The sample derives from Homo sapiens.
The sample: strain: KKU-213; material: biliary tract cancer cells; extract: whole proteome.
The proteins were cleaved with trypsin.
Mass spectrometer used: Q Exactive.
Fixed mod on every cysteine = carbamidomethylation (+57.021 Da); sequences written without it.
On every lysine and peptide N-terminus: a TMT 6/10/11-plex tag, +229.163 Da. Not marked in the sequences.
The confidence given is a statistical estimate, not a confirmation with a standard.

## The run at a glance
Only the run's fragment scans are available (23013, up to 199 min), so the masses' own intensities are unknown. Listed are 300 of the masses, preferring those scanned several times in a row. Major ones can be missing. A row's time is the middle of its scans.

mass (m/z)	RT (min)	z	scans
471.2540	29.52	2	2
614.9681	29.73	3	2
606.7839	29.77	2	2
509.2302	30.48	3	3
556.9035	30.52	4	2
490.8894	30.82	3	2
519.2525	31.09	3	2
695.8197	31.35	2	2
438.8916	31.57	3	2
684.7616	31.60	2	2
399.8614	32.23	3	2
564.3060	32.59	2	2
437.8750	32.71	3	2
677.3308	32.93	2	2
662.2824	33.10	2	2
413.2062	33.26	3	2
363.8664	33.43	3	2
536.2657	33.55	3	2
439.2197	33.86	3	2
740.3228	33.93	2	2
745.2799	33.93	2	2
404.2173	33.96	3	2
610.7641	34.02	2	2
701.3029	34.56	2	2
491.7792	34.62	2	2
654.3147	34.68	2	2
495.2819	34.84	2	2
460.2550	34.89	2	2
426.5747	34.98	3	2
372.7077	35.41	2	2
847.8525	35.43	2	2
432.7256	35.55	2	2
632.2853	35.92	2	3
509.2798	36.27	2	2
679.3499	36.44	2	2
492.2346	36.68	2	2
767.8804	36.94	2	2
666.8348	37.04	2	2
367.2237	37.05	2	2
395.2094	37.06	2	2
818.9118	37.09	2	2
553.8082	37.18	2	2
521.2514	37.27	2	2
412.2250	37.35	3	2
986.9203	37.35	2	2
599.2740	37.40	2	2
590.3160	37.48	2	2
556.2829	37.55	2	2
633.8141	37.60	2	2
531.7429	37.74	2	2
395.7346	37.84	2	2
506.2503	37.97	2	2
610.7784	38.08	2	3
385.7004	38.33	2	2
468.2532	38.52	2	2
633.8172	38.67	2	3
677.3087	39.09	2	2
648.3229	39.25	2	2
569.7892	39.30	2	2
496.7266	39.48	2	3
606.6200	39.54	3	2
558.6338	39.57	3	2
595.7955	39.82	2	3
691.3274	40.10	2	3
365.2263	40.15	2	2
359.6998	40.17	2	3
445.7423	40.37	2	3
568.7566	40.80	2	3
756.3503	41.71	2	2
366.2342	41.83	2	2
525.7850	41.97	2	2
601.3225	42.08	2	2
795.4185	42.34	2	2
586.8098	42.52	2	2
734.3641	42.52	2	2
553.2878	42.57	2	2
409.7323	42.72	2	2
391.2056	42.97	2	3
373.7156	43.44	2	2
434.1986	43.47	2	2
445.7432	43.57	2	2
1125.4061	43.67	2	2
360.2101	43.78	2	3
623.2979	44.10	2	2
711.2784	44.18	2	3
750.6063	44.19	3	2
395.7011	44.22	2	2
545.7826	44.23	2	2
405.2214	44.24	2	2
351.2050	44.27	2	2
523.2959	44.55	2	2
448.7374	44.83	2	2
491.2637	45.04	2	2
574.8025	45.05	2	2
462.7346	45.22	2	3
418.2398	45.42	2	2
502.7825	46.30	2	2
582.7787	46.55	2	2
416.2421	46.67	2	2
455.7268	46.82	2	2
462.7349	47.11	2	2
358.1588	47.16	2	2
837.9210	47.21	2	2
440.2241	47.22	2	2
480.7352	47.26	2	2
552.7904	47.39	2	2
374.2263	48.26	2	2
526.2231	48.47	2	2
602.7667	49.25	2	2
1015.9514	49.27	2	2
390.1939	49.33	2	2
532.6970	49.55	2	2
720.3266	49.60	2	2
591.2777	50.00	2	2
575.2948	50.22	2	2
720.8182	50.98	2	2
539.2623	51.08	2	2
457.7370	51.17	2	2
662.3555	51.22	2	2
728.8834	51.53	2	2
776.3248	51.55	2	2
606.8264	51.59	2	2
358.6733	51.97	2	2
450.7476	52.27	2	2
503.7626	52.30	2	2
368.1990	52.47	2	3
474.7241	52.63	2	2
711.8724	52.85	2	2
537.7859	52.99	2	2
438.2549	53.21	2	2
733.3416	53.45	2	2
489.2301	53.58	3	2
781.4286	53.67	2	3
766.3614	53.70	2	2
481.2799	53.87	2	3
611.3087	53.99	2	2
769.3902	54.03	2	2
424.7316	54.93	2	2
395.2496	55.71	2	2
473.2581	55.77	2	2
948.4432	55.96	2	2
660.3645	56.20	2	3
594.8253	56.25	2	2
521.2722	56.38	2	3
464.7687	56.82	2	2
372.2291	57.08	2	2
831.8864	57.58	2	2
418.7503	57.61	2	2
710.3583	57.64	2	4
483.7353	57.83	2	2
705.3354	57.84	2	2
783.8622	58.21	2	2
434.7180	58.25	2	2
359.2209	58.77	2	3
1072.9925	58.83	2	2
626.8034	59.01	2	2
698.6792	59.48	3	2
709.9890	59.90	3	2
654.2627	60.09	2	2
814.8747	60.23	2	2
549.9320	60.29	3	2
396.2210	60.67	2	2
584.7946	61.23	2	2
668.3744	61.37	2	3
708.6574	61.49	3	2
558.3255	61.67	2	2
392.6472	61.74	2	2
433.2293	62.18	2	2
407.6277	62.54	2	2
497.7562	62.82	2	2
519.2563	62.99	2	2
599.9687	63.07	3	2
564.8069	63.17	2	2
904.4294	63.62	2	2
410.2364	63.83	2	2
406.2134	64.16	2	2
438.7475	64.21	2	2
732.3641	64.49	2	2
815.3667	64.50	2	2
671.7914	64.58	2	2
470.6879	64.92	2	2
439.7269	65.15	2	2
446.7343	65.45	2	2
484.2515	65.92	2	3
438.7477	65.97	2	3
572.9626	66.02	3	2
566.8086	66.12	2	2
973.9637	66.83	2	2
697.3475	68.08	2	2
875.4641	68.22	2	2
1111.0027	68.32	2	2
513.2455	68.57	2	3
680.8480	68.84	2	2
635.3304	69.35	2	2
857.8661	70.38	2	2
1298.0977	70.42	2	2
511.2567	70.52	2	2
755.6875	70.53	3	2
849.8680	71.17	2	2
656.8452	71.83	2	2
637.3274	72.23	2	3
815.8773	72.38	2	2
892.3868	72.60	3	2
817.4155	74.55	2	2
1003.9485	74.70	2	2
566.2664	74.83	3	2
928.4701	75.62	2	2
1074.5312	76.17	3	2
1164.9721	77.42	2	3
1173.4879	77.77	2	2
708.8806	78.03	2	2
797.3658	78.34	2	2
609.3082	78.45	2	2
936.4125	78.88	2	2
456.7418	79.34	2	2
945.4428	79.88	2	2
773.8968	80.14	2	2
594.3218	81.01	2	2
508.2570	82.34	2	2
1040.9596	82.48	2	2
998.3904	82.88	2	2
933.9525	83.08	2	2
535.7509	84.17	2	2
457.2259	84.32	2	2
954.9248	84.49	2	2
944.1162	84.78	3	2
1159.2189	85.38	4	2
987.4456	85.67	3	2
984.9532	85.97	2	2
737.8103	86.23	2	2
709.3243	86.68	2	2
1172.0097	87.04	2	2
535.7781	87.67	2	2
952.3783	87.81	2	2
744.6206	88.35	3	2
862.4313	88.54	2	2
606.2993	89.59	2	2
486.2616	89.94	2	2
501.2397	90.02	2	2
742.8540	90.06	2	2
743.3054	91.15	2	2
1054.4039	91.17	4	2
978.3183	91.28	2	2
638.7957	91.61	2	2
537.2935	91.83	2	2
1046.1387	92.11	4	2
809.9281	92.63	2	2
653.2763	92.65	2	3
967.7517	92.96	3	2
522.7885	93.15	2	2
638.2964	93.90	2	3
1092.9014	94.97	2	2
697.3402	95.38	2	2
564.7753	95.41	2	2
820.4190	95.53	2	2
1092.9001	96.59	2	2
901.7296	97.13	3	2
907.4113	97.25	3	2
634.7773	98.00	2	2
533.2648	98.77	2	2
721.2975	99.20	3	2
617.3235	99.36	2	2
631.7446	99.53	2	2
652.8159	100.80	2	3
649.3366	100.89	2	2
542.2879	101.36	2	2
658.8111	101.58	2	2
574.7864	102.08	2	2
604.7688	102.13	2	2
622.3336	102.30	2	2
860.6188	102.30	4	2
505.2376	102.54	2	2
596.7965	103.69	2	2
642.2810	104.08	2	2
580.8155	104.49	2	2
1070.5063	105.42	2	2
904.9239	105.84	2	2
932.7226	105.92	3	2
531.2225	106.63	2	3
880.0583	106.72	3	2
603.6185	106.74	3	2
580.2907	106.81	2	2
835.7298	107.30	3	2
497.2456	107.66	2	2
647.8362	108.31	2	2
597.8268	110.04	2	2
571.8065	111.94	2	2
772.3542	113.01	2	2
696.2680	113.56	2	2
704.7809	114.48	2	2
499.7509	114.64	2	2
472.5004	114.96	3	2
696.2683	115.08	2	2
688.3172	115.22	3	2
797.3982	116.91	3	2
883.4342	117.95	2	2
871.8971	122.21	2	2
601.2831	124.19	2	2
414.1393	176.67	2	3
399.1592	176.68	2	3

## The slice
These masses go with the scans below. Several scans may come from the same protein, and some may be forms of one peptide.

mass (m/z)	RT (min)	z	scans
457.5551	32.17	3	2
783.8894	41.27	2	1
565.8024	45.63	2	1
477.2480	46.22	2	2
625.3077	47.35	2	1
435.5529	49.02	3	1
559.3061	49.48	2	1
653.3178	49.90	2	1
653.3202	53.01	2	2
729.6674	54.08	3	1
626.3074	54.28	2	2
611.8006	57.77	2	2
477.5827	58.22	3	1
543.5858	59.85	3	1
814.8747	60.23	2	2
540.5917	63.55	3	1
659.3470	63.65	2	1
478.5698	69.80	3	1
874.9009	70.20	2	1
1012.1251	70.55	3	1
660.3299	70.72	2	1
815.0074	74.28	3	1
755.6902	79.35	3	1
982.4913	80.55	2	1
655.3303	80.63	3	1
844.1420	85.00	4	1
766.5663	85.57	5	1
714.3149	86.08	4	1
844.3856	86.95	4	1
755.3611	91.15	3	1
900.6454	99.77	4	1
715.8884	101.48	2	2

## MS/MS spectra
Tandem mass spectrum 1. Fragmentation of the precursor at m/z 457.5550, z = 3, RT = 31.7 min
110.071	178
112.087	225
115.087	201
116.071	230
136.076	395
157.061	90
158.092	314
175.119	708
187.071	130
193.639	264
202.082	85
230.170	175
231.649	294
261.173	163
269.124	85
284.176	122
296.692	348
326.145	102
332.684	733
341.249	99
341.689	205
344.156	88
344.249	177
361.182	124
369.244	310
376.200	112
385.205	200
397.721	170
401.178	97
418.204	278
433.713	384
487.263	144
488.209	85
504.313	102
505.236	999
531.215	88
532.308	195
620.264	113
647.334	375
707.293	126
Leading candidate: RYDSN[+0.9840]SGGER
Estimated probability: 0.99
What each peak is:
110.071	178	?
112.087	225	imm(R-NH3)
115.087	201	?
116.071	230	?
136.076	395	imm(Y)
157.061	90	?
158.092	314	y1-NH3
175.119	708	y1
187.071	130	internal-GE
193.639	264	b1++
202.082	85	internal-SGG
230.170	175	intact tag
231.649	294	?
261.173	163	?
269.124	85	?
284.176	122	?
296.692	348	?
326.145	102	?
332.684	733	b3++
341.249	99	?
341.689	205	?
344.156	88	y3-NH3
344.249	177	?
361.182	124	y3
369.244	310	?
376.200	112	b4++
385.205	200	?
397.721	170	?
401.178	97	y4-NH3
418.204	278	y4
433.713	384	b5++
487.263	144	?
488.209	85	y5-NH3
504.313	102	?
505.236	999	y5
531.215	88	?
532.308	195	b2-NH3
620.264	113	y6
647.334	375	b3-NH3
707.293	126	y7

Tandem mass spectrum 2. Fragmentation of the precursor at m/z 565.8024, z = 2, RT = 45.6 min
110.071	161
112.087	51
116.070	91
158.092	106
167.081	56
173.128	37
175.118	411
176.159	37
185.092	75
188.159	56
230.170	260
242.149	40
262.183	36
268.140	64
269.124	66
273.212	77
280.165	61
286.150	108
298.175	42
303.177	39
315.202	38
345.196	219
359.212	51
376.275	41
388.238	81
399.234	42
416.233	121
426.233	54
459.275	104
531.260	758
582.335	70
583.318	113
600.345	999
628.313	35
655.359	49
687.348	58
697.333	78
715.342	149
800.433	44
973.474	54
Leading candidate: DADPSLQR
Estimated probability: 0.99
What each peak is:
110.071	161	?
112.087	51	imm(R-NH3)
116.070	91	?
158.092	106	y1-NH3
167.081	56	internal-PS-H2O
173.128	37	?
175.118	411	y1
176.159	37	?
185.092	75	internal-PS
188.159	56	?
230.170	260	intact tag
242.149	40	internal-LQ
262.183	36	?
268.140	64	?
269.124	66	?
273.212	77	?
280.165	61	internal-PSL-H2O
286.150	108	y2-NH3
298.175	42	internal-PSL
303.177	39	y2
315.202	38	?
345.196	219	b1
359.212	51	?
376.275	41	?
388.238	81	a2
399.234	42	y3-NH3
416.233	121	b2
426.233	54	internal-PSLQ
459.275	104	?
531.260	758	b3
582.335	70	y5-H2O
583.318	113	y5-NH3
600.345	999	y5
628.313	35	b4
655.359	49	?
687.348	58	a5
697.333	78	b5-H2O
715.342	149	b5
800.433	44	?
973.474	54	?

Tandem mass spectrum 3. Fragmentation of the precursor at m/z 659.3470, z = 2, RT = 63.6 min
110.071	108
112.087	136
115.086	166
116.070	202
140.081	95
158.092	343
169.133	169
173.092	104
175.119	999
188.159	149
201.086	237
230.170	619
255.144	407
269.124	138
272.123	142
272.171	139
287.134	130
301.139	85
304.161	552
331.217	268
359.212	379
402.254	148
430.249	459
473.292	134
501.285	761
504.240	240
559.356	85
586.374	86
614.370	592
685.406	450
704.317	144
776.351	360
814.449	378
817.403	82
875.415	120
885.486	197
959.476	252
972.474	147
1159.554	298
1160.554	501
Leading candidate: EAAIAEAEER
Estimated probability: 0.99
What each peak is:
110.071	108	?
112.087	136	imm(R-NH3)
115.086	166	?
116.070	202	?
140.081	95	?
158.092	343	y1-NH3
169.133	169	?
173.092	104	internal-AE-CO
175.119	999	y1
188.159	149	?
201.086	237	internal-AE
230.170	619	intact tag
255.144	407	?
269.124	138	?
272.123	142	internal-AEA
272.171	139	?
287.134	130	y2-NH3
301.139	85	?
304.161	552	y2
331.217	268	a1
359.212	379	b1
402.254	148	a2
430.249	459	b2
473.292	134	a3
501.285	761	b3
504.240	240	y4
559.356	85	?
586.374	86	a4
614.370	592	b4
685.406	450	b5
704.317	144	y6
776.351	360	?
814.449	378	b6
817.403	82	y7
875.415	120	?
885.486	197	b7
959.476	252	y9
972.474	147	?
1159.554	298	?
1160.554	501	?

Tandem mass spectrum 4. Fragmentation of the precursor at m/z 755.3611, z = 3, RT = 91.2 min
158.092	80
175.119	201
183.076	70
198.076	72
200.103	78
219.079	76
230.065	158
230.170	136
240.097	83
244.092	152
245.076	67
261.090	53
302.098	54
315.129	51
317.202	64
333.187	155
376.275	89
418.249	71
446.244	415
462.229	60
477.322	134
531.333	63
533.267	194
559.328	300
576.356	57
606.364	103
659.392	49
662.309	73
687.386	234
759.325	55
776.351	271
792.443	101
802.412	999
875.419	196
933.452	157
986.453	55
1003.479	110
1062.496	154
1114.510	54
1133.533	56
Leading candidate: SELQDMEAQQVNEAESAR
Estimated probability: 0.99
What each peak is:
158.092	80	y1-NH3
175.119	201	y1
183.076	70	?
198.076	72	?
200.103	78	internal-AQ
219.079	76	?
230.065	158	?
230.170	136	intact tag
240.097	83	?
244.092	152	internal-QD
245.076	67	?
261.090	53	internal-ME
302.098	54	?
315.129	51	internal-NEA
317.202	64	b1
333.187	155	y3
376.275	89	?
418.249	71	a2
446.244	415	b2
462.229	60	y4
477.322	134	?
531.333	63	a3
533.267	194	y5
559.328	300	b3
576.356	57	?
606.364	103	?
659.392	49	a4
662.309	73	y6
687.386	234	b4
759.325	55	y7-NH3
776.351	271	y7
792.443	101	?
802.412	999	b5
875.419	196	y8
933.452	157	b6
986.453	55	y9-NH3
1003.479	110	y9
1062.496	154	b7
1114.510	54	y10-NH3
1133.533	56	b8

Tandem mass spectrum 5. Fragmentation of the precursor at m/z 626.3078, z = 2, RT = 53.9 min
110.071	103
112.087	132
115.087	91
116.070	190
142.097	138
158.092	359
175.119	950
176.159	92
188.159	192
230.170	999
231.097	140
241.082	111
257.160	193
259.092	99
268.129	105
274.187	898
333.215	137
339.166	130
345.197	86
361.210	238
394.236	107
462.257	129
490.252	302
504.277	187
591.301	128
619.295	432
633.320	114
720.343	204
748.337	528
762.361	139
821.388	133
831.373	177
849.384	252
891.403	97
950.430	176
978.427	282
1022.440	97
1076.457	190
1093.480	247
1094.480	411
Leading candidate: MEEETEVR
Estimated probability: 0.99
What each peak is:
110.071	103	?
112.087	132	imm(R-NH3)
115.087	91	?
116.070	190	?
142.097	138	?
158.092	359	y1-NH3
175.119	950	y1
176.159	92	?
188.159	192	?
230.170	999	intact tag
231.097	140	internal-ET
241.082	111	internal-EE-H2O
257.160	193	y2-NH3
259.092	99	internal-EE
268.129	105	?
274.187	898	y2
333.215	137	a1
339.166	130	?
345.197	86	?
361.210	238	b1
394.236	107	?
462.257	129	a2
490.252	302	b2
504.277	187	y4
591.301	128	a3
619.295	432	b3
633.320	114	y5
720.343	204	a4
748.337	528	b4
762.361	139	y6
821.388	133	a5
831.373	177	b5-H2O
849.384	252	b5
891.403	97	y7
950.430	176	a6
978.427	282	b6
1022.440	97	?
1076.457	190	?
1093.480	247	?
1094.480	411	?

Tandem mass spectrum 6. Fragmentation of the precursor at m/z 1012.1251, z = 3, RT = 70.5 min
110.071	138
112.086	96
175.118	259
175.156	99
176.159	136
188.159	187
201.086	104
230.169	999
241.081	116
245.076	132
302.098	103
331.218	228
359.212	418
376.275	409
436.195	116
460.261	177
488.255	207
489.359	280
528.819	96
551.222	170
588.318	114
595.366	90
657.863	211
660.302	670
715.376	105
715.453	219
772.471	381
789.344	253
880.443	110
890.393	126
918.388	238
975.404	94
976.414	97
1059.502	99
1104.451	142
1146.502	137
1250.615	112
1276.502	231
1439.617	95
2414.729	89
Leading candidate: EEGDEEGEGDEAEDEEQRGPELK
Estimated probability: 0.99
What each peak is:
110.071	138	?
112.086	96	imm(R-NH3)
175.118	259	?
175.156	99	?
176.159	136	?
188.159	187	?
201.086	104	internal-EA
230.169	999	intact tag
241.081	116	?
245.076	132	internal-DE
302.098	103	internal-EGD
331.218	228	a1
359.212	418	b1
376.275	409	y1
436.195	116	?
460.261	177	a2
488.255	207	b2
489.359	280	y2
528.819	96	y7++
551.222	170	?
588.318	114	?
595.366	90	?
657.863	211	y9++
660.302	670	b4
715.376	105	y10++
715.453	219	y4
772.471	381	y5
789.344	253	b5
880.443	110	?
890.393	126	a6
918.388	238	b6
975.404	94	b7
976.414	97	b7 13C
1059.502	99	?
1104.451	142	b8
1146.502	137	?
1250.615	112	?
1276.502	231	b10
1439.617	95	?
2414.729	89	?

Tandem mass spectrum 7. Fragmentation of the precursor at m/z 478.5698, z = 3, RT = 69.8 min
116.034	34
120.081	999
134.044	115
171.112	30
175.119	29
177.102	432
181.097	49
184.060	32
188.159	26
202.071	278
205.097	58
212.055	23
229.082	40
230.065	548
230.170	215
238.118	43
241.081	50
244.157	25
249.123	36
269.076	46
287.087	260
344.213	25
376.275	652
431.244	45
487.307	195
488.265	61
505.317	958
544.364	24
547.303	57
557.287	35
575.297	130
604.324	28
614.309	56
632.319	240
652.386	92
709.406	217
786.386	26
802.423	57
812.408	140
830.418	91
Leading candidate: GGSGSGPTIEEVD
Estimated probability: 0.90
What each peak is:
116.034	34	y1-H2O
120.081	999	?
134.044	115	y1
171.112	30	?
175.119	29	?
177.102	432	?
181.097	49	?
184.060	32	?
188.159	26	?
202.071	278	?
205.097	58	?
212.055	23	?
229.082	40	?
230.065	548	?
230.170	215	intact tag
238.118	43	?
241.081	50	?
244.157	25	?
249.123	36	?
269.076	46	?
287.087	260	?
344.213	25	b2
376.275	652	?
431.244	45	b3
487.307	195	?
488.265	61	b4
505.317	958	?
544.364	24	?
547.303	57	a5
557.287	35	b5-H2O
575.297	130	b5
604.324	28	a6
614.309	56	b6-H2O
632.319	240	b6
652.386	92	?
709.406	217	?
786.386	26	?
802.423	57	a8
812.408	140	b8-H2O
830.418	91	b8

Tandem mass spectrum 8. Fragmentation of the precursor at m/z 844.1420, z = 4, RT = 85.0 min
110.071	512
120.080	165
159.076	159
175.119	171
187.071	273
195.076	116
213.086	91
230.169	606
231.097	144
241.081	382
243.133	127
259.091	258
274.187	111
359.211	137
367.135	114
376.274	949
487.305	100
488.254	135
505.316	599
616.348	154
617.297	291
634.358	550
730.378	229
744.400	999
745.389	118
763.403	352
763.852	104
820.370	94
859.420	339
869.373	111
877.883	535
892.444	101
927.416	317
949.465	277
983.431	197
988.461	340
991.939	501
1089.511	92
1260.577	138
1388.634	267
Leading candidate: EEELEETGNQHNDVEIEEAGEEEEK
Estimated probability: 0.99
What each peak is:
110.071	512	imm(H)
120.080	165	?
159.076	159	internal-TG
175.119	171	?
187.071	273	internal-GE
195.076	116	?
213.086	91	internal-ET-H2O
230.169	606	intact tag
231.097	144	internal-ET
241.081	382	internal-EE-H2O
243.133	127	internal-EL
259.091	258	internal-EE
274.187	111	?
359.211	137	b1
367.135	114	internal-HND
376.274	949	y1
487.305	100	y2-H2O
488.254	135	b2
505.316	599	y2
616.348	154	y3-H2O
617.297	291	b3
634.358	550	y3
730.378	229	b4
744.400	999	?
745.389	118	y4-H2O
763.403	352	y4
763.852	104	?
820.370	94	b12++
859.420	339	b5
869.373	111	b13-NH3++
877.883	535	b13++
892.444	101	y5
927.416	317	b14++
949.465	277	y6
983.431	197	b15-NH3++
988.461	340	b6
991.939	501	b15++
1089.511	92	b7
1260.577	138	b9
1388.634	267	b10

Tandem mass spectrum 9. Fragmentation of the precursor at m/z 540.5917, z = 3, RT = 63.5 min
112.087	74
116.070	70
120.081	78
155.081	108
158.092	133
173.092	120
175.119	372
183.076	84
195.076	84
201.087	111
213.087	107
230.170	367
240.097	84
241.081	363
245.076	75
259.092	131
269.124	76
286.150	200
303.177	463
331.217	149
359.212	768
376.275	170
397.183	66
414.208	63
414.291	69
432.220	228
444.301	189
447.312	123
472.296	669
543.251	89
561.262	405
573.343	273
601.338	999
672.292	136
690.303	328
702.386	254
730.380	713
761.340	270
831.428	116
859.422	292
Leading candidate: ELEEEAEEEQR
Estimated probability: 0.99
What each peak is:
112.087	74	imm(R-NH3)
116.070	70	?
120.081	78	?
155.081	108	?
158.092	133	y1-NH3
173.092	120	internal-EA-CO
175.119	372	y1
183.076	84	internal-EA-H2O
195.076	84	?
201.087	111	internal-EA
213.087	107	?
230.170	367	intact tag
240.097	84	?
241.081	363	internal-EE-H2O
245.076	75	?
259.092	131	internal-EE
269.124	76	?
286.150	200	y2-NH3
303.177	463	y2
331.217	149	a1
359.212	768	b1
376.275	170	?
397.183	66	?
414.208	63	y3-H2O
414.291	69	?
432.220	228	y3
444.301	189	a2
447.312	123	?
472.296	669	b2
543.251	89	y4-H2O
561.262	405	y4
573.343	273	a3
601.338	999	b3
672.292	136	y5-H2O
690.303	328	y5
702.386	254	a4
730.380	713	b4
761.340	270	y6
831.428	116	a5
859.422	292	b5

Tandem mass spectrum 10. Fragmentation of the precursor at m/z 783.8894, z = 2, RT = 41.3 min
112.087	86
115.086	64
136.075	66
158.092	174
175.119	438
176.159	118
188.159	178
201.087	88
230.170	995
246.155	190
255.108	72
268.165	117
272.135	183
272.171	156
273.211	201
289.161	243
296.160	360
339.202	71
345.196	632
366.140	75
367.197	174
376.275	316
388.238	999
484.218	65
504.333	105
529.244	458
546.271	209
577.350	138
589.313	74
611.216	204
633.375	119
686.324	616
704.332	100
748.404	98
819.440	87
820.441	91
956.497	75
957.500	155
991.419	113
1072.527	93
Leading candidate: DSNAEEDSNK
Estimated probability: 0.90
What each peak is:
112.087	86	?
115.086	64	?
136.075	66	?
158.092	174	?
175.119	438	?
176.159	118	?
188.159	178	?
201.087	88	?
230.170	995	intact tag
246.155	190	?
255.108	72	?
268.165	117	?
272.135	183	?
272.171	156	?
273.211	201	?
289.161	243	?
296.160	360	?
339.202	71	?
345.196	632	b1
366.140	75	?
367.197	174	?
376.275	316	y1
388.238	999	?
484.218	65	?
504.333	105	?
529.244	458	b3-NH3
546.271	209	b3
577.350	138	y3
589.313	74	?
611.216	204	?
633.375	119	?
686.324	616	?
704.332	100	?
748.404	98	?
819.440	87	?
820.441	91	?
956.497	75	?
957.500	155	?
991.419	113	?
1072.527	93	?

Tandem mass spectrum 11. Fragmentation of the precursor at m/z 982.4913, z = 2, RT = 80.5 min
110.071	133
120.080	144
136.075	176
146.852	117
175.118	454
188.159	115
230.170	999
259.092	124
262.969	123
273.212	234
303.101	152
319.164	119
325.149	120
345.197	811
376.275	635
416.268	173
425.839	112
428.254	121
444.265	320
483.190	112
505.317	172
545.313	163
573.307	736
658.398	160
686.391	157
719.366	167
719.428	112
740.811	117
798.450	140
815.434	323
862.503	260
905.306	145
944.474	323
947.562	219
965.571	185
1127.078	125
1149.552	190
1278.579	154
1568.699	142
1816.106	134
Leading candidate: DVEIEEAGEEEEK
Estimated probability: 0.99
What each peak is:
110.071	133	?
120.080	144	?
136.075	176	?
146.852	117	?
175.118	454	?
188.159	115	?
230.170	999	intact tag
259.092	124	internal-EE
262.969	123	?
273.212	234	?
303.101	152	?
319.164	119	?
325.149	120	?
345.197	811	b1
376.275	635	y1
416.268	173	a2
425.839	112	?
428.254	121	?
444.265	320	b2
483.190	112	?
505.317	172	y2
545.313	163	a3
573.307	736	b3
658.398	160	a4
686.391	157	b4
719.366	167	?
719.428	112	?
740.811	117	?
798.450	140	?
815.434	323	b5
862.503	260	?
905.306	145	?
944.474	323	b6
947.562	219	?
965.571	185	?
1127.078	125	?
1149.552	190	y8
1278.579	154	y9
1568.699	142	?
1816.106	134	?

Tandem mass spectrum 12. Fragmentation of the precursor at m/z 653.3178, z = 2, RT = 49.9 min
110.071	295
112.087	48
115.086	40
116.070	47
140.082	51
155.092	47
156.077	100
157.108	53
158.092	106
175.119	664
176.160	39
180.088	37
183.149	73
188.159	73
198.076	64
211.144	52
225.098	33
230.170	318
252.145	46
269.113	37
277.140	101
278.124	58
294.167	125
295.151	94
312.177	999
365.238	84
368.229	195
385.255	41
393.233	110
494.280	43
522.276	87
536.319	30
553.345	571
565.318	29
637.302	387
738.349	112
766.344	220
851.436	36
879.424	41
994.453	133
Leading candidate: YEDEIN[+0.9840]HR
Estimated probability: 0.99
What each peak is:
110.071	295	imm(H)
112.087	48	imm(R-NH3)
115.086	40	?
116.070	47	?
140.082	51	?
155.092	47	?
156.077	100	?
157.108	53	y1-H2O
158.092	106	y1-NH3
175.119	664	y1
176.160	39	?
180.088	37	?
183.149	73	?
188.159	73	?
198.076	64	?
211.144	52	?
225.098	33	?
230.170	318	intact tag
252.145	46	?
269.113	37	?
277.140	101	?
278.124	58	?
294.167	125	y2-H2O
295.151	94	y2-NH3
312.177	999	y2
365.238	84	a1
368.229	195	?
385.255	41	?
393.233	110	b1
494.280	43	a2
522.276	87	b2
536.319	30	?
553.345	571	?
565.318	29	?
637.302	387	b3
738.349	112	a4
766.344	220	b4
851.436	36	a5
879.424	41	b5
994.453	133	b6

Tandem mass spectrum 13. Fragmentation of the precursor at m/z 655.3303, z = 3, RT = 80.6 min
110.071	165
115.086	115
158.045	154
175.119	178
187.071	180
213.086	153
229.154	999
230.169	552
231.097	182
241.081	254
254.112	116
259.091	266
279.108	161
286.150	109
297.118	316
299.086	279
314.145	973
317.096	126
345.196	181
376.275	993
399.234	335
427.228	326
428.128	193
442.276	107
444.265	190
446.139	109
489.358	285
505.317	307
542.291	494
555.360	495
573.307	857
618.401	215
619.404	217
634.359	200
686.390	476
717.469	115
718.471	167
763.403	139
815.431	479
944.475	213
Same neutral mass as scan 11, in a different charge state and at about the same time. Recurring here: scan 11's b1, b2, b3, b4, b5, b6, y1 and y2.
Leading candidate: DVEIEEAGEEEEK
Estimated probability: 0.99
What each peak is:
110.071	165	?
115.086	115	?
158.045	154	?
175.119	178	?
187.071	180	?
213.086	153	?
229.154	999	?
230.169	552	intact tag
231.097	182	?
241.081	254	?
254.112	116	?
259.091	266	?
279.108	161	?
286.150	109	?
297.118	316	?
299.086	279	?
314.145	973	?
317.096	126	?
345.196	181	b1
376.275	993	y1
399.234	335	?
427.228	326	?
428.128	193	?
442.276	107	?
444.265	190	b2
446.139	109	?
489.358	285	?
505.317	307	y2
542.291	494	?
555.360	495	?
573.307	857	b3
618.401	215	?
619.404	217	?
634.359	200	y3
686.390	476	b4
717.469	115	?
718.471	167	?
763.403	139	y4
815.431	479	b5
944.475	213	b6

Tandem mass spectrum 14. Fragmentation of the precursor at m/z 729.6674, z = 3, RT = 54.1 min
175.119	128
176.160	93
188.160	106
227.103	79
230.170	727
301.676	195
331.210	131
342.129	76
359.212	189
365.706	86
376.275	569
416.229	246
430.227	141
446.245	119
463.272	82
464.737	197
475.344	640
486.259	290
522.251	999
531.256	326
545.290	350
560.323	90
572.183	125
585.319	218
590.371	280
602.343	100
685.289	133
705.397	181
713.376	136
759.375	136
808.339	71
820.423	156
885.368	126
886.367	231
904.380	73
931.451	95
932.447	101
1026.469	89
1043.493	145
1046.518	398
Leading candidate: ESRQES[+79.9663]DPEDDDVK
Estimated probability: 0.99
What each peak is:
175.119	128	?
176.160	93	?
188.160	106	?
227.103	79	internal-PE
230.170	727	intact tag
301.676	195	b3++
331.210	131	?
342.129	76	internal-DPE
359.212	189	b1
365.706	86	b4++
376.275	569	y1
416.229	246	?
430.227	141	b5++
446.245	119	b2
463.272	82	?
464.737	197	b6-H3PO4++
475.344	640	y2
486.259	290	?
522.251	999	b7-H3PO4++
531.256	326	?
545.290	350	?
560.323	90	?
572.183	125	internal-PEDDD
585.319	218	b3-NH3
590.371	280	y3
602.343	100	b3
685.289	133	?
705.397	181	y4
713.376	136	b4-NH3
759.375	136	?
808.339	71	?
820.423	156	y5
885.368	126	?
886.367	231	?
904.380	73	?
931.451	95	y6-H2O
932.447	101	y6-NH3
1026.469	89	?
1043.493	145	b7-H3PO4
1046.518	398	y7

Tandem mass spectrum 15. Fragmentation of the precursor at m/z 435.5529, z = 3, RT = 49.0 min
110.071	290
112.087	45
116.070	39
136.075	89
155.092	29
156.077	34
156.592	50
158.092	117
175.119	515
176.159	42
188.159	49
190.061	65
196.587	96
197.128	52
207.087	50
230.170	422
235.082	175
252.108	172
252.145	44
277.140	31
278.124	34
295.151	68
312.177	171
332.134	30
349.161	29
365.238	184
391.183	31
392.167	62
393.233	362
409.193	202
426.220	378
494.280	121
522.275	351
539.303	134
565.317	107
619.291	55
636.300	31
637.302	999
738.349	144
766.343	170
Against scan 12, this peptide measures about 0.98 Da lighter. Shared peaks include scan 12's b1, b2, b3, b4, y1 and y2.
Leading candidate: YEDEINHR
Estimated probability: 0.99
What each peak is:
110.071	290	imm(H)
112.087	45	imm(R-NH3)
116.070	39	?
136.075	89	imm(Y)
155.092	29	?
156.077	34	?
156.592	50	y2++
158.092	117	y1-NH3
175.119	515	y1
176.159	42	?
188.159	49	?
190.061	65	?
196.587	96	?
197.128	52	?
207.087	50	?
230.170	422	intact tag
235.082	175	?
252.108	172	internal-NH
252.145	44	?
277.140	31	?
278.124	34	?
295.151	68	y2-NH3
312.177	171	y2
332.134	30	?
349.161	29	?
365.238	184	a1
391.183	31	?
392.167	62	?
393.233	362	b1
409.193	202	y3-NH3
426.220	378	y3
494.280	121	a2
522.275	351	b2
539.303	134	y4
565.317	107	?
619.291	55	b3-H2O
636.300	31	?
637.302	999	b3
738.349	144	a4
766.343	170	b4

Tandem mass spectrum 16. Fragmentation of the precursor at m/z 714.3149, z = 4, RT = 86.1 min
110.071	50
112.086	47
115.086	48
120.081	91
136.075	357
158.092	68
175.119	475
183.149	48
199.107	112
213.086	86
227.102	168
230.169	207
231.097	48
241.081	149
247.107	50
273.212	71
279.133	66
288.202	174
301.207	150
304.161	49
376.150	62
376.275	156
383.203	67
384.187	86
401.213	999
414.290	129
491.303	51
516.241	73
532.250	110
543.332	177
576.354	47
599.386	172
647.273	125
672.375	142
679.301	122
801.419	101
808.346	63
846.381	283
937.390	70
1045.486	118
Leading candidate: ALEEEEDDRPYDPEEEYDPER
Estimated probability: 0.99
What each peak is:
110.071	50	?
112.086	47	imm(R-NH3)
115.086	48	?
120.081	91	?
136.075	357	imm(Y)
158.092	68	y1-NH3
175.119	475	y1
183.149	48	?
199.107	112	internal-PE-CO
213.086	86	internal-DP
227.102	168	internal-PE
230.169	207	intact tag
231.097	48	?
241.081	149	?
247.107	50	?
273.212	71	a1
279.133	66	?
288.202	174	?
301.207	150	b1
304.161	49	y2
376.150	62	internal-PYD
376.275	156	?
383.203	67	y3-H2O
384.187	86	y3-NH3
401.213	999	y3
414.290	129	b2
491.303	51	?
516.241	73	y4
532.250	110	internal-DRPY
543.332	177	b3
576.354	47	?
599.386	172	?
647.273	125	?
672.375	142	b4
679.301	122	y5
801.419	101	b5
808.346	63	y6
846.381	283	b12++
937.390	70	y7
1045.486	118	b7

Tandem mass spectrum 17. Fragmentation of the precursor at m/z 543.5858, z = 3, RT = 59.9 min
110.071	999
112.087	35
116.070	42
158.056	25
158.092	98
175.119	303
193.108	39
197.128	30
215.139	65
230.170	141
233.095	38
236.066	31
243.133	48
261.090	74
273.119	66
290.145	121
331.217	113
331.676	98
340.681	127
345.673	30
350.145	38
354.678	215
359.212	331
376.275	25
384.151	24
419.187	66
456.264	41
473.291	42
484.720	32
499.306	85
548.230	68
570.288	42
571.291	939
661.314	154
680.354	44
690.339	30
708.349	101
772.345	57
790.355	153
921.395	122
Leading candidate: EPDHMELEEDR
Estimated probability: 0.99
What each peak is:
110.071	999	imm(H)
112.087	35	imm(R-NH3)
116.070	42	?
158.056	25	?
158.092	98	y1-NH3
175.119	303	y1
193.108	39	?
197.128	30	?
215.139	65	internal-EL-CO
230.170	141	intact tag
233.095	38	internal-ME-CO
236.066	31	?
243.133	48	internal-EL
261.090	74	internal-ME
273.119	66	y2-NH3
290.145	121	y2
331.217	113	a1
331.676	98	?
340.681	127	?
345.673	30	b4-H2O++
350.145	38	internal-PDH
354.678	215	b4++
359.212	331	b1
376.275	25	?
384.151	24	?
419.187	66	y3
456.264	41	b2
473.291	42	?
484.720	32	b6++
499.306	85	?
548.230	68	y4
570.288	42	?
571.291	939	b3
661.314	154	y5
680.354	44	a4
690.339	30	b4-H2O
708.349	101	b4
772.345	57	y6-H2O
790.355	153	y6
921.395	122	y7

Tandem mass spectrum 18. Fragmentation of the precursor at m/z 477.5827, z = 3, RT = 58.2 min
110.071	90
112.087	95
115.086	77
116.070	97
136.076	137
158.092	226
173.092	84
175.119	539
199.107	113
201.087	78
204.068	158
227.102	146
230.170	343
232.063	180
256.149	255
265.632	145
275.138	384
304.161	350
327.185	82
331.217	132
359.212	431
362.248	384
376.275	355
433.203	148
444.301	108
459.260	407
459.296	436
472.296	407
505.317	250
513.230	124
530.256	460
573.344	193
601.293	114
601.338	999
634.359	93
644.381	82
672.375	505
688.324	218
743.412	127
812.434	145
Leading candidate: ELEAASAPEER
Estimated probability: 0.99
What each peak is:
110.071	90	?
112.087	95	imm(R-NH3)
115.086	77	?
116.070	97	?
136.076	137	?
158.092	226	y1-NH3
173.092	84	internal-EA-CO
175.119	539	y1
199.107	113	internal-PE-CO
201.087	78	internal-EA
204.068	158	?
227.102	146	internal-PE
230.170	343	intact tag
232.063	180	?
256.149	255	?
265.632	145	y4++
275.138	384	?
304.161	350	y2
327.185	82	?
331.217	132	a1
359.212	431	b1
362.248	384	?
376.275	355	?
433.203	148	y3
444.301	108	a2
459.260	407	?
459.296	436	?
472.296	407	b2
505.317	250	?
513.230	124	y4-NH3
530.256	460	y4
573.344	193	a3
601.293	114	y5
601.338	999	b3
634.359	93	?
644.381	82	a4
672.375	505	b4
688.324	218	y6
743.412	127	b5
812.434	145	b6-H2O

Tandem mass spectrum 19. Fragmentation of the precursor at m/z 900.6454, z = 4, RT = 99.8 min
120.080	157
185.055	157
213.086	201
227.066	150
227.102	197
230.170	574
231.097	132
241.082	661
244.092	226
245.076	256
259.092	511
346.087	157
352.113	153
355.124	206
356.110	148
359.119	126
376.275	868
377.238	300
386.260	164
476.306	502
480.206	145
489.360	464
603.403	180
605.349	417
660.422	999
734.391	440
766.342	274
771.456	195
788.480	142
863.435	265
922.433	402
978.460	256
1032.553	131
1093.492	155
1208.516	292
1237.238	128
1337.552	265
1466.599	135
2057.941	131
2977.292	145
Leading candidate: FVEEEDDDEEEEEENLDDQDEQGNLK
Estimated probability: 0.99
What each peak is:
120.080	157	imm(F)
185.055	157	?
213.086	201	?
227.066	150	internal-ED-H2O
227.102	197	?
230.170	574	intact tag
231.097	132	internal-EE-CO
241.082	661	internal-EE-H2O
244.092	226	internal-EN
245.076	256	internal-ED
259.092	511	internal-EE
346.087	157	internal-DDD
352.113	153	?
355.124	206	?
356.110	148	?
359.119	126	internal-DDQ
376.275	868	y1
377.238	300	b1
386.260	164	?
476.306	502	b2
480.206	145	?
489.360	464	y2
603.403	180	y3
605.349	417	b3
660.422	999	y4
734.391	440	b4
766.342	274	?
771.456	195	y5-NH3
788.480	142	y5
863.435	265	b5
922.433	402	?
978.460	256	b6
1032.553	131	y7
1093.492	155	b7
1208.516	292	b8
1237.238	128	?
1337.552	265	b9
1466.599	135	b10
2057.941	131	?
2977.292	145	?

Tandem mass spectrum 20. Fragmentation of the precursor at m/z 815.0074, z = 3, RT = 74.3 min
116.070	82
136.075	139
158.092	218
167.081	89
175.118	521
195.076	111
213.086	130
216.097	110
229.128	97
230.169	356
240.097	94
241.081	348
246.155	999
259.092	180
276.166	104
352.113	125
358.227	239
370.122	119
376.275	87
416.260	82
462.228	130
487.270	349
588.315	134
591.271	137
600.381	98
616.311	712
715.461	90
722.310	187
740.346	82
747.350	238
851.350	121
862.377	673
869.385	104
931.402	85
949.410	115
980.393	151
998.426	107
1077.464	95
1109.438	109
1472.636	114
Leading candidate: QEEMN[+0.9840]SQQEEEEMETDAR
Estimated probability: 0.99
What each peak is:
116.070	82	?
136.075	139	?
158.092	218	y1-NH3
167.081	89	?
175.118	521	y1
195.076	111	?
213.086	130	?
216.097	110	internal-SQ
229.128	97	y2-NH3
230.169	356	intact tag
240.097	94	?
241.081	348	internal-EE-H2O
246.155	999	y2
259.092	180	internal-EE
276.166	104	?
352.113	125	?
358.227	239	b1
370.122	119	?
376.275	87	?
416.260	82	?
462.228	130	y4
487.270	349	b2
588.315	134	a3
591.271	137	y5
600.381	98	?
616.311	712	b3
715.461	90	?
722.310	187	y6
740.346	82	?
747.350	238	b4
851.350	121	y7
862.377	673	b5
869.385	104	?
931.402	85	b6-H2O
949.410	115	b6
980.393	151	y8
998.426	107	?
1077.464	95	b7
1109.438	109	y9
1472.636	114	?

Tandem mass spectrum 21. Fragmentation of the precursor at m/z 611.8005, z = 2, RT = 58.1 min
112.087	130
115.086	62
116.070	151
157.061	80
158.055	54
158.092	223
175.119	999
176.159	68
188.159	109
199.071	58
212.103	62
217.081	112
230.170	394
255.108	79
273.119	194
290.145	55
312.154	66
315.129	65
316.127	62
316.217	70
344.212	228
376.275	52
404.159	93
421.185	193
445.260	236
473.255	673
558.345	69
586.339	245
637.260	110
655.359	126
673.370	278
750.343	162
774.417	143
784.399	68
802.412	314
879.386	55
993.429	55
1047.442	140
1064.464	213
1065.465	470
Leading candidate: NEISEMN[+0.9840]R
Estimated probability: 0.99
What each peak is:
112.087	130	imm(R-NH3)
115.086	62	?
116.070	151	?
157.061	80	?
158.055	54	?
158.092	223	y1-NH3
175.119	999	y1
176.159	68	?
188.159	109	?
199.071	58	internal-SE-H2O
212.103	62	?
217.081	112	internal-SE
230.170	394	intact tag
255.108	79	?
273.119	194	y2-NH3
290.145	55	y2
312.154	66	?
315.129	65	?
316.127	62	?
316.217	70	a1
344.212	228	b1
376.275	52	?
404.159	93	y3-NH3
421.185	193	y3
445.260	236	a2
473.255	673	b2
558.345	69	a3
586.339	245	b3
637.260	110	y5
655.359	126	b4-H2O
673.370	278	b4
750.343	162	y6
774.417	143	a5
784.399	68	b5-H2O
802.412	314	b5
879.386	55	y7
993.429	55	?
1047.442	140	?
1064.464	213	?
1065.465	470	?

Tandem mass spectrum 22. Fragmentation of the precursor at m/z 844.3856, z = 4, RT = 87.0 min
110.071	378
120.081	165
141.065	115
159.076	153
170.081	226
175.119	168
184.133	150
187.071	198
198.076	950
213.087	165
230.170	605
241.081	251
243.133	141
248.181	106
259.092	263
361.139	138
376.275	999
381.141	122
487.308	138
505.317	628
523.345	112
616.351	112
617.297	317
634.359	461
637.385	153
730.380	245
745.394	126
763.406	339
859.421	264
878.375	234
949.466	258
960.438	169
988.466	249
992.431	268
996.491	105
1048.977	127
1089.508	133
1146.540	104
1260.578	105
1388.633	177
Relative to scan 8, this peptide measures about 0.97 Da heavier. The peaks in common include that scan's b7, b9, b10, y1, y2, y3, y4 and y6. Shifted by that mass, divided by the ion's charge: scan 8's b13++ to 878.375, b15++ to 992.431.
Leading candidate: EEELEETGNQHN[+0.9840]DVEIEEAGEEEEK
Estimated probability: 0.80
Runners-up: EEELEETGN[+0.9840]QHNDVEIEEAGEEEEK [0.10]
What each peak is (top candidate):
110.071	378	imm(H)
120.081	165	?
141.065	115	internal-TG-H2O
159.076	153	internal-TG
170.081	226	?
175.119	168	?
184.133	150	?
187.071	198	internal-GE
198.076	950	?
213.087	165	?
230.170	605	intact tag
241.081	251	internal-EE-H2O
243.133	141	internal-EL
248.181	106	?
259.092	263	internal-EE
361.139	138	?
376.275	999	y1
381.141	122	?
487.308	138	y2-H2O
505.317	628	y2
523.345	112	?
616.351	112	y3-H2O
617.297	317	b3
634.359	461	y3
637.385	153	?
730.380	245	b4
745.394	126	y4-H2O
763.406	339	y4
859.421	264	b5
878.375	234	b13++
949.466	258	y6
960.438	169	?
988.466	249	b6
992.431	268	b15++
996.491	105	?
1048.977	127	b16++
1089.508	133	b7
1146.540	104	b8
1260.578	105	b9
1388.633	177	b10

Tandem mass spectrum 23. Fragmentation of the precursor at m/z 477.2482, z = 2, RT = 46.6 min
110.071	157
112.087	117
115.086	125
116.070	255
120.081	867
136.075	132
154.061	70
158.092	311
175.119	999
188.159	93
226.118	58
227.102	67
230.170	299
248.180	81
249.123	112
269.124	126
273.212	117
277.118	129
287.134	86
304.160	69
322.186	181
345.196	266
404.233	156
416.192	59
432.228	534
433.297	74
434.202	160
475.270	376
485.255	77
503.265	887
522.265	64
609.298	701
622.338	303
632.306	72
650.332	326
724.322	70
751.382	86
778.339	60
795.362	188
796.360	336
Leading candidate: unidentified

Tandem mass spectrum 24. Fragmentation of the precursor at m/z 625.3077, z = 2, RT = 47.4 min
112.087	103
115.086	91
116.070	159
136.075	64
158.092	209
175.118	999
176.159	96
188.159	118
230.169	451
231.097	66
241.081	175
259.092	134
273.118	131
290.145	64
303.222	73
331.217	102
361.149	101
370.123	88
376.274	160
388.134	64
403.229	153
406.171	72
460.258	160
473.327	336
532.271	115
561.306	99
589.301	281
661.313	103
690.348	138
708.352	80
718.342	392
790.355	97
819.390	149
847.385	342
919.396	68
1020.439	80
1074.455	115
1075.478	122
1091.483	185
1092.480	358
Leading candidate: TEEEEIDR
Estimated probability: 0.99
What each peak is:
112.087	103	imm(R-NH3)
115.086	91	?
116.070	159	?
136.075	64	?
158.092	209	y1-NH3
175.118	999	y1
176.159	96	?
188.159	118	?
230.169	451	intact tag
231.097	66	internal-EE-CO
241.081	175	internal-EE-H2O
259.092	134	internal-EE
273.118	131	y2-NH3
290.145	64	y2
303.222	73	a1
331.217	102	b1
361.149	101	?
370.123	88	internal-EEE-H2O
376.274	160	?
388.134	64	internal-EEE
403.229	153	y3
406.171	72	?
460.258	160	b2
473.327	336	?
532.271	115	y4
561.306	99	a3
589.301	281	b3
661.313	103	y5
690.348	138	a4
708.352	80	?
718.342	392	b4
790.355	97	y6
819.390	149	a5
847.385	342	b5
919.396	68	y7
1020.439	80	?
1074.455	115	?
1075.478	122	?
1091.483	185	?
1092.480	358	?

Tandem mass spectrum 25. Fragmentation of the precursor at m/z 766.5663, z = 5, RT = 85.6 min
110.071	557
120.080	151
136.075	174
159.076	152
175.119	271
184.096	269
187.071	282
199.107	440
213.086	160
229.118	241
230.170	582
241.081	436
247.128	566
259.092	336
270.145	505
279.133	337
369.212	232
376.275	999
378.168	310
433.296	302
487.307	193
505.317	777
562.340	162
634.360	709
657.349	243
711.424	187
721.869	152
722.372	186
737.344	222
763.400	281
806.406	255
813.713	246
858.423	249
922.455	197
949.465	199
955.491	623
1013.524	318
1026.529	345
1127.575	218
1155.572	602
Against scan 8, the neutral mass is about 455.26 Da heavier. Shared peaks include that scan's y1, y2, y3, y4 and y6.
Leading candidate: VAQREEELEETGN[+0.9840]QHNDVEIEEAGEEEEK
Estimated probability: 0.75
What each peak is:
110.071	557	imm(H)
120.080	151	?
136.075	174	?
159.076	152	?
175.119	271	?
184.096	269	?
187.071	282	?
199.107	440	?
213.086	160	?
229.118	241	?
230.170	582	intact tag
241.081	436	?
247.128	566	?
259.092	336	?
270.145	505	?
279.133	337	?
369.212	232	?
376.275	999	y1
378.168	310	?
433.296	302	?
487.307	193	y2-H2O
505.317	777	y2
562.340	162	?
634.360	709	y3
657.349	243	b9++
711.424	187	?
721.869	152	b10++
722.372	186	b10++ 13C
737.344	222	b17+++
763.400	281	y4
806.406	255	?
813.713	246	?
858.423	249	b13++
922.455	197	b14++
949.465	199	y6
955.491	623	?
1013.524	318	?
1026.529	345	?
1127.575	218	?
1155.572	602	?

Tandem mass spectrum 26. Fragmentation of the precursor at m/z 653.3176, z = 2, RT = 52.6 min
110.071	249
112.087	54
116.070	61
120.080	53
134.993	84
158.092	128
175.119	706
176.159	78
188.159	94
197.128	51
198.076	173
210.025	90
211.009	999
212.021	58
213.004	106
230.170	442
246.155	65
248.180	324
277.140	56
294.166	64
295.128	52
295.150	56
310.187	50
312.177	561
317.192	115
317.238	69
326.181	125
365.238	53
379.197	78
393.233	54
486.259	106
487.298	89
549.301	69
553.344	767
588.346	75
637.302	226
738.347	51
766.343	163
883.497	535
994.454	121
The same precursor as scan 12, but 3 min later. The peaks in common include that scan's b1, b3, b4, b6, y1 and y2.
Leading candidate: YEDEIN[+0.9840]HR
Estimated probability: 0.99
What each peak is:
110.071	249	imm(H)
112.087	54	imm(R-NH3)
116.070	61	?
120.080	53	?
134.993	84	?
158.092	128	y1-NH3
175.119	706	y1
176.159	78	?
188.159	94	?
197.128	51	?
198.076	173	?
210.025	90	?
211.009	999	?
212.021	58	?
213.004	106	?
230.170	442	intact tag
246.155	65	?
248.180	324	?
277.140	56	?
294.166	64	y2-H2O
295.128	52	?
295.150	56	y2-NH3
310.187	50	?
312.177	561	y2
317.192	115	?
317.238	69	?
326.181	125	?
365.238	53	a1
379.197	78	?
393.233	54	b1
486.259	106	?
487.298	89	?
549.301	69	?
553.344	767	?
588.346	75	?
637.302	226	b3
738.347	51	a4
766.343	163	b4
883.497	535	?
994.454	121	b6

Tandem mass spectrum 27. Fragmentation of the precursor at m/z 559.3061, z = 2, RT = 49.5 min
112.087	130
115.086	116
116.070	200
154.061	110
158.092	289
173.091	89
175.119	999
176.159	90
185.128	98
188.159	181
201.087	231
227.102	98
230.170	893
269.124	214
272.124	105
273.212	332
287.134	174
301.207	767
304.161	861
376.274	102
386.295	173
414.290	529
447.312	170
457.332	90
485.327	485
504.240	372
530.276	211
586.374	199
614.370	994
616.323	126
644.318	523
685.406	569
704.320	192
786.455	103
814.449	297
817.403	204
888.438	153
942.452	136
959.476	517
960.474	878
Against scan 3, this peptide measures about 200.08 Da lighter. Shared peaks include scan 3's y1, y2, y4, y6 and y7. Moved by the same mass: that scan's b3 to 301.207 (b1 here), b4 to 414.290 (b2 here), b5 to 485.327 (b3 here), b6 to 614.370 (b4 here), b7 to 685.406 (b5 here).
Leading candidate: AIAEAEER
Estimated probability: 0.99
What each peak is:
112.087	130	imm(R-NH3)
115.086	116	?
116.070	200	?
154.061	110	?
158.092	289	y1-NH3
173.091	89	internal-AE-CO
175.119	999	y1
176.159	90	?
185.128	98	internal-IA
188.159	181	?
201.087	231	internal-AE
227.102	98	?
230.170	893	intact tag
269.124	214	?
272.124	105	internal-AEA
273.212	332	a1
287.134	174	y2-NH3
301.207	767	b1
304.161	861	y2
376.274	102	?
386.295	173	a2
414.290	529	b2
447.312	170	?
457.332	90	a3
485.327	485	b3
504.240	372	y4
530.276	211	?
586.374	199	a4
614.370	994	b4
616.323	126	?
644.318	523	?
685.406	569	b5
704.320	192	y6
786.455	103	a6
814.449	297	b6
817.403	204	y7
888.438	153	?
942.452	136	?
959.476	517	?
960.474	878	?

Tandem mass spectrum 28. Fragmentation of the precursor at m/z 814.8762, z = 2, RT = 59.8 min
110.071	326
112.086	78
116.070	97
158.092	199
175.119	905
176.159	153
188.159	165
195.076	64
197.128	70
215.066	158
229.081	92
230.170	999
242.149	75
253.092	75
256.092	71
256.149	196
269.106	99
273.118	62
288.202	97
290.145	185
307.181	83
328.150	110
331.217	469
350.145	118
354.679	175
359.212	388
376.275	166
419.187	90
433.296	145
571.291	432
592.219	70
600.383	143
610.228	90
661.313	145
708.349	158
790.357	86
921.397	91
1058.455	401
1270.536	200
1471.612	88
The same neutral mass as scan 17, at another charge and at about the same time. The peaks in common include scan 17's b3, b4, y1, y2, y3, y5, y6 and y7.
Leading candidate: EPDHMELEEDR
Estimated probability: 0.99
What each peak is:
110.071	326	imm(H)
112.086	78	imm(R-NH3)
116.070	97	?
158.092	199	y1-NH3
175.119	905	y1
176.159	153	?
188.159	165	?
195.076	64	?
197.128	70	?
215.066	158	?
229.081	92	?
230.170	999	intact tag
242.149	75	?
253.092	75	internal-DH
256.092	71	?
256.149	196	?
269.106	99	internal-HM
273.118	62	y2-NH3
288.202	97	?
290.145	185	y2
307.181	83	?
328.150	110	?
331.217	469	a1
350.145	118	internal-PDH
354.679	175	?
359.212	388	b1
376.275	166	?
419.187	90	y3
433.296	145	?
571.291	432	b3
592.219	70	?
600.383	143	?
610.228	90	internal-PDHME
661.313	145	y5
708.349	158	b4
790.357	86	y6
921.397	91	y7
1058.455	401	y8
1270.536	200	y10
1471.612	88	?

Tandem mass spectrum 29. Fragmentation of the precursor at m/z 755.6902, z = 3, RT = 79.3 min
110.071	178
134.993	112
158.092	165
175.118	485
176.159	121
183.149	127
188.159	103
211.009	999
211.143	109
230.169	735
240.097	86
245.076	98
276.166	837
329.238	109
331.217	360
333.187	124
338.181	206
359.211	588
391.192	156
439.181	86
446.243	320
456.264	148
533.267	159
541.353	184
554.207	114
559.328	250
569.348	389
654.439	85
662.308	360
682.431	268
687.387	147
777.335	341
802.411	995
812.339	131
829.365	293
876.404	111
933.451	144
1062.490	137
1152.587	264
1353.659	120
Relative to scan 4, the neutral mass is about 0.99 Da heavier. Shared peaks include that scan's b4, b5, b6, b7, y1, y3, y5 and y6. Shifted by that mass: scan 4's y7 to 777.335, y8 to 876.404.
Leading candidate: SELQDMEAQQVN[+0.9840]EAESAR
Estimated probability: 0.99
What each peak is:
110.071	178	?
134.993	112	?
158.092	165	y1-NH3
175.118	485	y1
176.159	121	?
183.149	127	?
188.159	103	?
211.009	999	?
211.143	109	?
230.169	735	intact tag
240.097	86	?
245.076	98	?
276.166	837	?
329.238	109	?
331.217	360	?
333.187	124	y3
338.181	206	?
359.211	588	?
391.192	156	?
439.181	86	?
446.243	320	b2
456.264	148	?
533.267	159	y5
541.353	184	?
554.207	114	?
559.328	250	b3
569.348	389	?
654.439	85	?
662.308	360	y6
682.431	268	?
687.387	147	b4
777.335	341	y7
802.411	995	b5
812.339	131	?
829.365	293	?
876.404	111	y8
933.451	144	b6
1062.490	137	b7
1152.587	264	?
1353.659	120	?

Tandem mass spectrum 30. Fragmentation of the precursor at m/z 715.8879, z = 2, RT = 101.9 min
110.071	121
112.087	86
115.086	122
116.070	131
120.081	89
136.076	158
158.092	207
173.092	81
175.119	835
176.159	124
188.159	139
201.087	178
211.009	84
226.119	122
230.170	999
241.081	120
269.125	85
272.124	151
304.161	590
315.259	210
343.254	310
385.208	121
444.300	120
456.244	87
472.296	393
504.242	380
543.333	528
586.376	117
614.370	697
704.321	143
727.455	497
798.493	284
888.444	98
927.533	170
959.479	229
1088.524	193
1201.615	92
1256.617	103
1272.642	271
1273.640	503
Against scan 3, this peptide measures about 113.08 Da heavier. The peaks in common include that scan's y1, y2, y4, y6 and y9. Shifted by that mass: that scan's b1 to 472.296 (b2 here), b2 to 543.333 (b3 here), b3 to 614.370 (b4 here), b4 to 727.455 (b5 here), b5 to 798.493 (b6 here).
Leading candidate: LEAAIAEAEER
Estimated probability: 0.99
What each peak is:
110.071	121	?
112.087	86	imm(R-NH3)
115.086	122	?
116.070	131	?
120.081	89	?
136.076	158	?
158.092	207	y1-NH3
173.092	81	internal-EA-CO
175.119	835	y1
176.159	124	?
188.159	139	?
201.087	178	internal-EA
211.009	84	?
226.119	122	?
230.170	999	intact tag
241.081	120	?
269.125	85	?
272.124	151	internal-EAA
304.161	590	y2
315.259	210	a1
343.254	310	b1
385.208	121	internal-EAAI
444.300	120	a2
456.244	87	?
472.296	393	b2
504.242	380	y4
543.333	528	b3
586.376	117	a4
614.370	697	b4
704.321	143	y6
727.455	497	b5
798.493	284	b6
888.444	98	y8
927.533	170	b7
959.479	229	y9
1088.524	193	y10
1201.615	92	?
1256.617	103	?
1272.642	271	?
1273.640	503	?

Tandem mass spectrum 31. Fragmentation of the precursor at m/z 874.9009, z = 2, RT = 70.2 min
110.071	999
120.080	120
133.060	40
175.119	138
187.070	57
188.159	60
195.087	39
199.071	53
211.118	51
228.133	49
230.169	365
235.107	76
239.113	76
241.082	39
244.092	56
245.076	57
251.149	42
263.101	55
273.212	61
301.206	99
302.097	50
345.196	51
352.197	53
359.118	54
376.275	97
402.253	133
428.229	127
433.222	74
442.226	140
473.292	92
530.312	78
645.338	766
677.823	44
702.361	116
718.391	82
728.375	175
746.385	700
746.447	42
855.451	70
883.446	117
Leading candidate: ATAGDTHLGGEDFDN
Estimated probability: 0.99
What each peak is:
110.071	999	imm(H)
120.080	120	imm(F)
133.060	40	y1
175.119	138	?
187.070	57	internal-GE
188.159	60	?
195.087	39	?
199.071	53	?
211.118	51	internal-TH-CO
228.133	49	internal-LGG
230.169	365	intact tag
235.107	76	internal-DF-CO
239.113	76	internal-TH
241.082	39	?
244.092	56	internal-AGD
245.076	57	internal-ED
251.149	42	internal-HL
263.101	55	internal-DF
273.212	61	a1
301.206	99	b1
302.097	50	internal-GED
345.196	51	?
352.197	53	internal-THL
359.118	54	internal-GGED
376.275	97	?
402.253	133	b2
428.229	127	?
433.222	74	b7-H2O++
442.226	140	b7++
473.292	92	b3
530.312	78	b4
645.338	766	b5
677.823	44	b12++
702.361	116	?
718.391	82	a6
728.375	175	b6-H2O
746.385	700	b6
746.447	42	?
855.451	70	a7
883.446	117	b7

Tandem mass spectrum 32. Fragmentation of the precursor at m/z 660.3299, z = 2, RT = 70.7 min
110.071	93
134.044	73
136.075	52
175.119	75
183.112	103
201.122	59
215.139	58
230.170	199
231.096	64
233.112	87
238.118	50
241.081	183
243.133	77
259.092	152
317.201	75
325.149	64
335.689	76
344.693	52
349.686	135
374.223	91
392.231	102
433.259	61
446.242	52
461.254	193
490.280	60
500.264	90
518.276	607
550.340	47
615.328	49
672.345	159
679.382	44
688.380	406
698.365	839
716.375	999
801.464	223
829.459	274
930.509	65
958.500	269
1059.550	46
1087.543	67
Compared with scan 7, the neutral mass is about 114.04 Da lighter. Recurring here: that scan's y1. Moved by the same mass: that scan's b3 to 317.201 (b1 here), b4 to 374.223 (b2 here), b5 to 461.254 (b3 here), b6 to 518.276 (b4 here), b8 to 716.375 (b6 here).
Leading candidate: SGSGPTIEEVD
Estimated probability: 0.99
What each peak is:
110.071	93	?
134.044	73	y1
136.075	52	?
175.119	75	?
183.112	103	?
201.122	59	?
215.139	58	internal-TI
230.170	199	intact tag
231.096	64	internal-EE-CO
233.112	87	y2
238.118	50	?
241.081	183	internal-EE-H2O
243.133	77	internal-IE
259.092	152	internal-EE
317.201	75	b1
325.149	64	?
335.689	76	?
344.693	52	?
349.686	135	?
374.223	91	b2
392.231	102	?
433.259	61	a3
446.242	52	?
461.254	193	b3
490.280	60	a4
500.264	90	b4-H2O
518.276	607	b4
550.340	47	?
615.328	49	b5
672.345	159	?
679.382	44	?
688.380	406	a6
698.365	839	b6-H2O
716.375	999	b6
801.464	223	a7
829.459	274	b7
930.509	65	a8
958.500	269	b8
1059.550	46	a9
1087.543	67	b9

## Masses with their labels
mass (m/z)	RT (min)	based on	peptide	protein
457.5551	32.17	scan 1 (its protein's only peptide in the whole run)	RYDSN[+0.9840]SGGER	PSMC1 (rests on one peptide)
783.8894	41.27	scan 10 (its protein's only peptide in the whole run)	DSNAEEDSNK	NIPBL (rests on one peptide)
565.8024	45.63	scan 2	DADPSLQR	KRT7 (or a close relative)
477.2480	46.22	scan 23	unassigned	-
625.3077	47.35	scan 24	TEEEEIDR	SF3B2
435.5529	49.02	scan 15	YEDEINHR	KRT7 (or a close relative)
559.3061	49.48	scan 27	AIAEAEER	KRT7 (or a close relative)
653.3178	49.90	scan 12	YEDEIN[+0.9840]HR	KRT7 (or a close relative)
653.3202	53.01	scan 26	YEDEIN[+0.9840]HR	KRT7 (or a close relative)
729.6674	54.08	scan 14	ESRQES[+79.9663]DPEDDDVK	PNN
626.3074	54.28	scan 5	MEEETEVR	PNN
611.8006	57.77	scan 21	NEISEMN[+0.9840]R	KRT7 (or a close relative)
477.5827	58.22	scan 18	ELEAASAPEER	EIF4G3
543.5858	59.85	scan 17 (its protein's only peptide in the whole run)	EPDHMELEEDR	SLC30A1 (rests on one peptide)
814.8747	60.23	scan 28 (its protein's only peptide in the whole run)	EPDHMELEEDR	SLC30A1 (rests on one peptide)
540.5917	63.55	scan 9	ELEEEAEEEQR	PDCL3
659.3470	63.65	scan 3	EAAIAEAEER	KRT7 (or a close relative)
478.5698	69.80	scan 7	GGSGSGPTIEEVD	HSPA1A
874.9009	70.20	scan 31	ATAGDTHLGGEDFDN	HSPA1A (or a close relative)
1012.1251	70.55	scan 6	EEGDEEGEGDEAEDEEQRGPELK	SUPT6H
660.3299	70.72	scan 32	SGSGPTIEEVD	HSPA1A
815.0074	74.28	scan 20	QEEMN[+0.9840]SQQEEEEMETDAR	SF3B2
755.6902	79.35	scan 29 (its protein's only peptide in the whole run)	SELQDMEAQQVN[+0.9840]EAESAR	GOLGA5 (rests on one peptide)
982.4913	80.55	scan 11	DVEIEEAGEEEEK	PNN
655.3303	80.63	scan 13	DVEIEEAGEEEEK	PNN
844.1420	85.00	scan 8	EEELEETGNQHNDVEIEEAGEEEEK	PNN
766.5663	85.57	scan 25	VAQREEELEETGN[+0.9840]QHNDVEIEEAGEEEEK (uncertain)	PNN, if the peptide is right
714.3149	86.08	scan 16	ALEEEEDDRPYDPEEEYDPER	DIDO1
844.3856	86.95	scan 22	EEELEETGNQHN[+0.9840]DVEIEEAGEEEEK (site uncertain)	PNN
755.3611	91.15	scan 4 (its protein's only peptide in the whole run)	SELQDMEAQQVNEAESAR	GOLGA5 (rests on one peptide)
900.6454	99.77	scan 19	FVEEEDDDEEEEEENLDDQDEQGNLK	SUPT6H
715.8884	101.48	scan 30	LEAAIAEAEER	KRT7 (or a close relative)

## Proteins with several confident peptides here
- Scans 2, 3, 12, 15, 21, 26, 27 and 30: 6 peptides of Keratin, type II cytoskeletal 7 (KRT7, P08729). These scans cover residues 79-86, 180-187, 306-313 and 332-342 of its 469 residues.
- Scans 5, 8, 11, 13, 14 and 22: 4 peptides of Pinin (PNN, Q9H307). These scans cover residues 95-108, 316-340 and 366-373 of its 717 residues. Scan 25 may belong here too.
- Scans 6 and 19: 2 peptides of Transcription elongation factor SPT6 (SUPT6H, Q7KZ85). These scans cover residues 30-55 and 494-516 of its 1726 residues.
- Scans 7, 31 and 32: 3 peptides of Heat shock 70 kDa protein 1A (HSPA1A, P0DMV8). These scans cover residues 221-235 and 629-641 of its 641 residues. 1 of the peptides could also come from a close relative.
- Scans 20 and 24: 2 peptides of Splicing factor 3B subunit 2 (SF3B2, Q13435). These scans cover residues 284-301 and 698-705 of its 895 residues.